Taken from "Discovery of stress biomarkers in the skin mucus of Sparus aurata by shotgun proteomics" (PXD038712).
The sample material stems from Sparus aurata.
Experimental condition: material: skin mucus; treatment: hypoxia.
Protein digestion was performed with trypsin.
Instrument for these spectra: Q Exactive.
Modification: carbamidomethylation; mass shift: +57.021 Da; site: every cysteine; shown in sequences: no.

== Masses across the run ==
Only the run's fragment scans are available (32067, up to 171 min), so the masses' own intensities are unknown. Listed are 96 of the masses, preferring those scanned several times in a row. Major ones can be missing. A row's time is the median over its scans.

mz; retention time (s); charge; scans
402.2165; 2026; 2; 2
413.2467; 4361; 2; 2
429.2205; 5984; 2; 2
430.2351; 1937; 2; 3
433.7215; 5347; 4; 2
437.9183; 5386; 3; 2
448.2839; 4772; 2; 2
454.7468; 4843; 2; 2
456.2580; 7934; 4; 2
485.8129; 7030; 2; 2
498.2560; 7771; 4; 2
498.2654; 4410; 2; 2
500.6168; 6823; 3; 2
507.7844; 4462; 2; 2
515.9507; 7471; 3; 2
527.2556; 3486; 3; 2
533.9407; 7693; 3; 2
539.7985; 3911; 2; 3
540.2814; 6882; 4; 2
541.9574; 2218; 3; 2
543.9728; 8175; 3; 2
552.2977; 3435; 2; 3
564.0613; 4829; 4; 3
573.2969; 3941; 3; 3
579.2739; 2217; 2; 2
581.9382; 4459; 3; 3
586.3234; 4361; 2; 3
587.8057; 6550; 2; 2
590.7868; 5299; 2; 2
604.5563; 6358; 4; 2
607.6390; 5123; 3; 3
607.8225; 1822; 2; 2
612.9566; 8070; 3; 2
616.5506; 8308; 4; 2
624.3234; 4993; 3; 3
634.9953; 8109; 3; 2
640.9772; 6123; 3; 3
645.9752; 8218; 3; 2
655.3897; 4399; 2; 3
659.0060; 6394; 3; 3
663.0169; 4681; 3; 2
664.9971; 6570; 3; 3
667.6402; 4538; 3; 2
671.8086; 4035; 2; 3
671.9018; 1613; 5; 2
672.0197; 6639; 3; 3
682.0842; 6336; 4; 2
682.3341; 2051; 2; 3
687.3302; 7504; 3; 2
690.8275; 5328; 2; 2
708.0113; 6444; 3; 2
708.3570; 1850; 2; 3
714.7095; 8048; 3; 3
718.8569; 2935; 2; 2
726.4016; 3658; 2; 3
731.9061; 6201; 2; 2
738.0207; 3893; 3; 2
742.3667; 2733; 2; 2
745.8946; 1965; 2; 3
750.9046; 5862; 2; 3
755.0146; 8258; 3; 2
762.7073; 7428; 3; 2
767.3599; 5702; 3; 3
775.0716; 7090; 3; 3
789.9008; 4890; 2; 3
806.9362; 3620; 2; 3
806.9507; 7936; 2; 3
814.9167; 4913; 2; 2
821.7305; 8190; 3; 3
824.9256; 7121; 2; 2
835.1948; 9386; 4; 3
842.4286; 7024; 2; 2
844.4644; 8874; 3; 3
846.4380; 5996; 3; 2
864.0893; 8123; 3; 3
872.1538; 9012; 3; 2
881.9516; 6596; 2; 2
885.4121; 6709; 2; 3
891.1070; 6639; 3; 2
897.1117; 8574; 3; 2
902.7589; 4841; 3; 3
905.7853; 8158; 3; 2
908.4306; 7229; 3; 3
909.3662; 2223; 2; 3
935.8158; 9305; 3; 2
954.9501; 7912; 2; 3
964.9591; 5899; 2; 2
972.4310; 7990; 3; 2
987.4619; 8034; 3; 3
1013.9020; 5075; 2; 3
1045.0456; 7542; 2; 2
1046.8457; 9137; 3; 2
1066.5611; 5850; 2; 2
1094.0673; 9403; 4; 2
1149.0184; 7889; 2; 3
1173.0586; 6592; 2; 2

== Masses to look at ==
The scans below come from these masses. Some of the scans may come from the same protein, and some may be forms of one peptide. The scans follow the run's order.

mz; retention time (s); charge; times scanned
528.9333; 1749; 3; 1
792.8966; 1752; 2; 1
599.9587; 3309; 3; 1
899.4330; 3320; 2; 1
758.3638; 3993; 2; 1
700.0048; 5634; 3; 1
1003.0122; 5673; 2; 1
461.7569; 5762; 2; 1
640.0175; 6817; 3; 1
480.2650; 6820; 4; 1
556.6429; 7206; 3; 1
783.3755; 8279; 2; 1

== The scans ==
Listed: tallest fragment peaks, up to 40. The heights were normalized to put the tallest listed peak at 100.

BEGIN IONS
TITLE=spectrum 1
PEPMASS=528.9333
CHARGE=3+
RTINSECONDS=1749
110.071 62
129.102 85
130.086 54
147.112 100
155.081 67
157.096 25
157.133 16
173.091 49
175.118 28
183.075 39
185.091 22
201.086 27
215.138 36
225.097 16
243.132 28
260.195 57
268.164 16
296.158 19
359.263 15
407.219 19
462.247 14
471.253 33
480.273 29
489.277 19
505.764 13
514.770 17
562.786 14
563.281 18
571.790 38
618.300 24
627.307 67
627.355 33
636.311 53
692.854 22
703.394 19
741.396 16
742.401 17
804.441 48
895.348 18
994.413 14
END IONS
Best candidate: EALENSHTNTEVLK [near certain, 99%]
Protein: Charged multivesicular body protein 4C (chmp4c, A0A671VSL0)
What each peak is: 147.11: y1, 260.20: y2, 359.26: y3, 703.39: y6, 804.44: y7, 471.25: y8^2, 514.77: y9^2, 571.79: y10^2, 636.31: y11^2, 692.85: y12^2, 201.09: b2, 129.10: y1-H2O, 130.09: y1-NH3, 462.25: y8-H2O^2, 505.76: y9-H2O^2, 562.79: y10-H2O^2, 563.28: y10-NH3^2, 627.31: y11-H2O^2, 183.08: b2-H2O, 296.16: b3-H2O, 173.09: a2, 215.14: internal-LE-CO, 225.10: internal-SH, 243.13: internal-LE, 110.07: immonium H

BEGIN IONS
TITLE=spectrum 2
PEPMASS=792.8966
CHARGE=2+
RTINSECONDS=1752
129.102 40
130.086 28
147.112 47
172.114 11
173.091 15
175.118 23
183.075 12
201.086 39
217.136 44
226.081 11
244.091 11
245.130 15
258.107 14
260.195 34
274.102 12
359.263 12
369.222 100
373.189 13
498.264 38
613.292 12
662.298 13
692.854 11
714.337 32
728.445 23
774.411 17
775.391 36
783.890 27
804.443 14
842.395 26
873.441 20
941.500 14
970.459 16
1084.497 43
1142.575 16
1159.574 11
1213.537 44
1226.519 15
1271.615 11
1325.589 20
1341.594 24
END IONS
The same neutral mass as scan 1, at another charge and at about the same time. Recurring here: that scan's b2, y1, y2, y3, y7 and y12^2.
Best candidate: EALENSHTNTEVLK [near certain, 99%]
Protein: Charged multivesicular body protein 4C (chmp4c, A0A671VSL0)
What each peak is: 147.11: y1, 260.20: y2, 359.26: y3, 804.44: y7, 941.50: y8, 1142.58: y10, 1271.62: y11, 692.85: y12^2, 201.09: b2, 1226.52: b11, 1325.59: b12, 129.10: y1-H2O, 130.09: y1-NH3, 183.08: b2-H2O, 173.09: a2, 783.89: precursor-H2O^2
Likely also present: MLQENQQTDEPPR, 2+, precursor 793.37. Ions: 175.12: y1, 245.13: b2, 369.22: y3, 373.19: b3, 498.26: y4, 613.29: y5, 714.34: y6, 842.40: y7, 970.46: y8, 1084.50: y9, 1213.54: y10, 1341.59: y11

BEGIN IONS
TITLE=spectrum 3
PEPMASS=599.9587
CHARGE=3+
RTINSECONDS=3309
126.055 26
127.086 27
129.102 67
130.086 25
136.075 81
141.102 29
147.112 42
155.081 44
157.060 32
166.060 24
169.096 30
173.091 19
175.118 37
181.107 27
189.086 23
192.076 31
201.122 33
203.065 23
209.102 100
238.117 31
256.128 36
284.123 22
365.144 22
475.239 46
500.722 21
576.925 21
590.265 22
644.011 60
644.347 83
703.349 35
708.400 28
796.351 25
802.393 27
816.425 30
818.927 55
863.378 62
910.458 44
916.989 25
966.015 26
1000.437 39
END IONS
Best candidate: SDLNNSGSLSDYELRK [very likely, 90%]
Protein: Calpain-1 catalytic subunit-like (LOC115594561, A0A671TZG3)
What each peak is: 147.11: y1, 708.40: y5, 910.46: y7, 203.07: b2, 129.10: y1-H2O, 130.09: y1-NH3, 136.08: immonium Y
Likely also present: AHNSYVQHCIDWNR, 3+, precursor 600.60. Ions: 175.12: y1, 209.10: b2, 475.24: y3, 590.27: y4, 703.35: y5, 863.38: y6, 1000.44: y7

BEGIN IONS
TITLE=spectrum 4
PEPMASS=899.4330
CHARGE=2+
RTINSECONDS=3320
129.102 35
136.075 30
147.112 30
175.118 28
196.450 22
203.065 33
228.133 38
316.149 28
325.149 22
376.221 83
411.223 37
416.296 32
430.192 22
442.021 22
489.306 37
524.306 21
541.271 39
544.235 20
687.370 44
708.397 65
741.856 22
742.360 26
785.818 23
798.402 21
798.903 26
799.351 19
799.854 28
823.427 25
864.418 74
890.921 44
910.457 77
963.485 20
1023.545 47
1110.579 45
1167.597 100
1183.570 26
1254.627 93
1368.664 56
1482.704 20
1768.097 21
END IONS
Same neutral mass as scan 3, at another charge and at about the same time. Shared peaks include that scan's b2, y1, y5 and y7.
Best candidate: SDLNNSGSLSDYELRK [near certain, 99%]
Protein: Calpain-1 catalytic subunit-like (LOC115594561, A0A671TZG3)
What each peak is: 147.11: y1, 416.30: y3, 708.40: y5, 823.43: y6, 910.46: y7, 1023.55: y8, 1110.58: y9, 1167.60: y10, 1254.63: y11, 1368.66: y12, 1482.70: y13, 741.86: y13^2, 798.40: y14^2, 203.07: b2, 316.15: b3, 430.19: b4, 544.24: b5, 129.10: y1-H2O, 890.92: precursor-NH3^2, 228.13: internal-LN, 136.08: immonium Y, 742.36: y13^2+i, 798.90: y14^2+i

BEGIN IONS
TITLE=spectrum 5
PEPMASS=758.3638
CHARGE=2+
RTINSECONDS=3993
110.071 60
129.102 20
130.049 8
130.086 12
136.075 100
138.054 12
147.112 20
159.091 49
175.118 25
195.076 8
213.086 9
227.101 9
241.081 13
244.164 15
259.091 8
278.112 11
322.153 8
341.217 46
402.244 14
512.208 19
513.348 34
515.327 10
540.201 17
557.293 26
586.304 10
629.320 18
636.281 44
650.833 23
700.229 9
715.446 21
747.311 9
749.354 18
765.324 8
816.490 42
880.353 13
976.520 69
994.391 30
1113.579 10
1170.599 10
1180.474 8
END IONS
Best candidate: [+42.0106]-SESGHCTSIINLR [near certain, 99%]
Protein: Calpain-1 catalytic subunit-like (LOC115594561, A0A671TZG3)
What each peak is: 175.12: y1, 402.24: y3, 515.33: y4, 715.45: y6, 816.49: y7, 976.52: y8, 1113.58: y9, 557.29: y9^2, 1170.60: y10, 629.32: y11^2, 130.05: b1, 259.09: b2, 540.20: b5, 700.23: b6, 241.08: b2-H2O, 512.21: a5, 749.35: precursor-H2O^2, 341.22: internal-IIN, 110.07: immonium H
Likely also present: GDYWNDEPCTMK, 2+, precursor 758.30. Ions: 147.11: y1, 636.28: y5, 765.32: y6, 880.35: y7, 994.39: y8, 1180.47: y9

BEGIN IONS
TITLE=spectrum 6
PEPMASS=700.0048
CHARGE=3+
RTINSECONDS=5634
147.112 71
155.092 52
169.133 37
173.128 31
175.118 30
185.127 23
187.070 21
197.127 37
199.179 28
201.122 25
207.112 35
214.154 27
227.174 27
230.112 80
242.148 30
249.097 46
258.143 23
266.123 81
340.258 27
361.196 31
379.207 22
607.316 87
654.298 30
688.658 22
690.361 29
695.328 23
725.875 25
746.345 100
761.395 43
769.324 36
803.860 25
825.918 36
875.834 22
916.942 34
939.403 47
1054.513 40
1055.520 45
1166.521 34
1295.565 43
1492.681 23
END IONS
Best candidate: HQLIDPVENLEDRMCTK [near certain, 99%]
Protein: E3 ubiquitin-protein ligase TRIM39-like (LOC115586077, A0A671UEK1)
What each peak is: 147.11: y1, 695.33: y5, 939.40: y7, 1166.52: y9, 1295.57: y10, 746.35: y12^2, 803.86: y13^2, 916.94: y15^2, 266.12: b2, 379.21: b3, 607.32: b5, 249.10: b2-NH3, 361.20: b3-H2O, 169.13: internal-PV-CO, 197.13: internal-PV, 199.18: internal-LI-CO, 214.15: internal-QL-CO, 227.17: internal-LI, 242.15: internal-QL

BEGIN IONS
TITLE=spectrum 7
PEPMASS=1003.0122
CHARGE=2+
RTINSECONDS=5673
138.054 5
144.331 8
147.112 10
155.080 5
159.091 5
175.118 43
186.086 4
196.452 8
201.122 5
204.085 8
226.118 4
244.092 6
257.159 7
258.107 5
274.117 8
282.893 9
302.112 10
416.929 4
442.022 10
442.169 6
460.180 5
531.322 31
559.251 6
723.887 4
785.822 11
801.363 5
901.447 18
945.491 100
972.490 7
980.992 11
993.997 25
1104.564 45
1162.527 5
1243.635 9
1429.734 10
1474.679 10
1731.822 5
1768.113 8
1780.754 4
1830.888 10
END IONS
Best candidate: DWTGVSVRPPSYEGTVVR [very likely, 90%]
Protein: E3 ubiquitin-protein ligase TRIM39-like (LOC115586077, A0A671UEK1)
What each peak is: 175.12: y1, 531.32: y5, 1104.56: y10, 723.89: y13^2, 945.49: y17^2, 302.11: b2, 460.18: b4, 559.25: b5, 901.45: b8, 1474.68: b13, 1731.82: b16, 1830.89: b17, 257.16: y2-NH3, 1243.64: y11-NH3, 1429.73: y13-NH3, 442.17: b4-H2O, 274.12: a2, 994.00: precursor-H2O^2, 201.12: internal-TV, 159.09: immonium W

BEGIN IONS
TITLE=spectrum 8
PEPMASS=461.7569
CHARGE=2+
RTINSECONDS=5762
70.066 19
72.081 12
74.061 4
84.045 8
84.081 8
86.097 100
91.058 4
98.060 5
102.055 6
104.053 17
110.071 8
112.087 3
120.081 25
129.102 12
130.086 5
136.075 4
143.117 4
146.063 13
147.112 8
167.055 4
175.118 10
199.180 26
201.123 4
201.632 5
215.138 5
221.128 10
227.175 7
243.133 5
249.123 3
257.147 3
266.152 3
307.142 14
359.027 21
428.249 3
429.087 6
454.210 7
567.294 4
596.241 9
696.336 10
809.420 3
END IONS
Best candidate: LLELFCK [near certain, 99%]
Protein: E3 ubiquitin-protein ligase TRIM39-like (LOC115586077, A0A671UEK1)
What each peak is: 147.11: y1, 307.14: y2, 454.21: y3, 567.29: y4, 696.34: y5, 809.42: y6, 227.18: b2, 129.10: y1-H2O, 130.09: y1-NH3, 199.18: a2, 215.14: internal-LE-CO, 243.13: internal-LE, 84.05: immonium E-H2O, 84.08: immonium K-NH3, 86.10: immonium L/I, 102.06: immonium E, 120.08: immonium F

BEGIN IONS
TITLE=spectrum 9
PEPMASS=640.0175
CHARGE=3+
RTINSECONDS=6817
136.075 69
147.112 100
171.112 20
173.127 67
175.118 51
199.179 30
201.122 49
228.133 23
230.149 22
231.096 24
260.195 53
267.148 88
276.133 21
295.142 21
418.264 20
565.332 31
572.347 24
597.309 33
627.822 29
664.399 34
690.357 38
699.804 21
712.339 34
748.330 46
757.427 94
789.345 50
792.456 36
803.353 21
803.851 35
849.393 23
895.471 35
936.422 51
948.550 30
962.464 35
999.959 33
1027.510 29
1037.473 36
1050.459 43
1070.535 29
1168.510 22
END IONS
Best candidate: KDADREIAAGVQVFSALK [near certain, 99%]
Protein: E3 ubiquitin-protein ligase TRIM39-like (LOC115586077, A0A671UEK1)
What each peak is: 147.11: y1, 260.20: y2, 418.26: y4, 565.33: y5, 664.40: y6, 792.46: y7, 948.55: y9, 895.47: y17^2, 1027.51: b10, 627.82: b12^2, 201.12: y4-NH3^2, 228.13: internal-AGV
Likely also present: FFQPTEMTSHDFFQR, 3+, precursor 639.96. Ions: 175.12: y1, 295.14: b2, 597.31: y4, 712.34: y5, 849.39: y6, 936.42: y7, 1037.47: y8, 1168.51: y9

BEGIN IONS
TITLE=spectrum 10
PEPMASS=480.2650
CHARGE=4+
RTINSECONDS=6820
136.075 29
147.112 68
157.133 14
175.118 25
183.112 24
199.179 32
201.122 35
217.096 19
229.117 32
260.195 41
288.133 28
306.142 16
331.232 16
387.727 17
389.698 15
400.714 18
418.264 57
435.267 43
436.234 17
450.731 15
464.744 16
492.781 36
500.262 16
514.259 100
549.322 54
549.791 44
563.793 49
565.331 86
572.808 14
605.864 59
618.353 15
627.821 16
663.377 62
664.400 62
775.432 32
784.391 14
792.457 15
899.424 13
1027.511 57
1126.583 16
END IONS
The same neutral mass as scan 9, in a different charge state and at about the same time. Recurring here: that scan's b10, b12^2, y1, y2, y4, y5, y6 and y7.
Best candidate: KDADREIAAGVQVFSALK [very likely, 90%]
Protein: E3 ubiquitin-protein ligase TRIM39-like (LOC115586077, A0A671UEK1)
What each peak is: 147.11: y1, 260.20: y2, 331.23: y3, 418.26: y4, 565.33: y5, 664.40: y6, 792.46: y7, 1027.51: b10, 514.26: b10^2, 1126.58: b11, 563.79: b11^2, 627.82: b12^2, 201.12: y4-NH3^2, 775.43: y7-NH3, 387.73: y7-H2O^2, 288.13: internal-FSA-H2O, 306.14: internal-FSA

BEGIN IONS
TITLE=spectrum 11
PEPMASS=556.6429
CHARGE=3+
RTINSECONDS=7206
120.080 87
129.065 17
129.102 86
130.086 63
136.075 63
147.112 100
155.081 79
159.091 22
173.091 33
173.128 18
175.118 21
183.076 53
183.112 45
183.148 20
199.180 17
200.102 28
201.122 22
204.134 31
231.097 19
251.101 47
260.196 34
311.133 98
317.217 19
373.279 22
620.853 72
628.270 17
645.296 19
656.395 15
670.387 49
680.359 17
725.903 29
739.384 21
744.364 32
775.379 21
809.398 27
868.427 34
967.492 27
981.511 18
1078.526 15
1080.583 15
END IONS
Best candidate: EAQVEWLRPADILK [very likely, 90%]
Protein: Calpain-1 catalytic subunit-like (LOC115594561, A0A671TZG3)
What each peak is: 147.11: y1, 260.20: y2, 373.28: y3, 656.40: y6, 620.85: y10^2, 670.39: y11^2, 129.10: y1-H2O, 130.09: y1-NH3, 725.90: y12-NH3^2, 183.08: b2-H2O, 311.13: b3-H2O, 173.09: a2, 200.10: internal-AQ, 159.09: immonium W

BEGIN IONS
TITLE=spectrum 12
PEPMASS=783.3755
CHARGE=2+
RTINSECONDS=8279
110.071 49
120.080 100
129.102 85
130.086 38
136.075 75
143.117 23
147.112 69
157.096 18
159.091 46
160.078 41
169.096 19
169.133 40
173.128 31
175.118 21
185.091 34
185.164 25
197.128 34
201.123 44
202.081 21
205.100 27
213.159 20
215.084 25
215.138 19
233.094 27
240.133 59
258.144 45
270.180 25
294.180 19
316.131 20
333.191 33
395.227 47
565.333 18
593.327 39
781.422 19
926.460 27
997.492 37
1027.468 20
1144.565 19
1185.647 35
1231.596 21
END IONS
Best candidate: MTTSFSEFSTLWK picked at isotope +1 [near certain, 99%]
Protein: Calpain-1 catalytic subunit-like (LOC115594561, A0A671TZG3)
What each peak is: 147.11: y1, 333.19: y2, 781.42: y6, 997.49: y8, 1144.57: y9, 1231.60: y10, 233.09: b2, 129.10: y1-H2O, 130.09: y1-NH3, 215.08: b2-H2O, 316.13: b3-H2O, 205.10: a2, 120.08: immonium F, 159.09: immonium W

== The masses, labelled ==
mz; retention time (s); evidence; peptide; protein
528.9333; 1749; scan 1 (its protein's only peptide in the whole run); EALENSHTNTEVLK; chmp4c (rests on one peptide)
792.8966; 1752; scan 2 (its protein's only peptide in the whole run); EALENSHTNTEVLK; chmp4c (rests on one peptide)
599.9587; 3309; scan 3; SDLNNSGSLSDYELRK; Calpain-1 catalytic subunit-like (A0A671TZG3)
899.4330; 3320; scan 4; SDLNNSGSLSDYELRK; Calpain-1 catalytic subunit-like (A0A671TZG3)
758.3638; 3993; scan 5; [+42.0106]-SESGHCTSIINLR; Calpain-1 catalytic subunit-like (A0A671TZG3)
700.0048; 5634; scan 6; HQLIDPVENLEDRMCTK; E3 ubiquitin-protein ligase TRIM39-like (A0A671UEK1)
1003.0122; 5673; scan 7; DWTGVSVRPPSYEGTVVR; E3 ubiquitin-protein ligase TRIM39-like (A0A671UEK1)
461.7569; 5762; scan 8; LLELFCK; E3 ubiquitin-protein ligase TRIM39-like (A0A671UEK1)
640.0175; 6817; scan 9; KDADREIAAGVQVFSALK; E3 ubiquitin-protein ligase TRIM39-like (A0A671UEK1)
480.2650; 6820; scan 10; KDADREIAAGVQVFSALK; E3 ubiquitin-protein ligase TRIM39-like (A0A671UEK1)
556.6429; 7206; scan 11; EAQVEWLRPADILK; Calpain-1 catalytic subunit-like (A0A671TZG3)
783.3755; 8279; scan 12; MTTSFSEFSTLWK picked at isotope +1; Calpain-1 catalytic subunit-like (A0A671TZG3)

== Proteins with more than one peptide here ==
- Scans 3, 4, 5, 11 and 12: 4 peptides of Calpain-1 catalytic subunit-like (LOC115594561, A0A671TZG3). These scans cover residues 2-14, 71-84, 612-624 and 636-651 of its 720 residues.
- Scans 6, 7, 8, 9 and 10: 4 peptides of E3 ubiquitin-protein ligase TRIM39-like (LOC115586077, A0A671UEK1). These scans cover residues 140-156, 160-166, 230-247 and 320-337 of its 547 residues.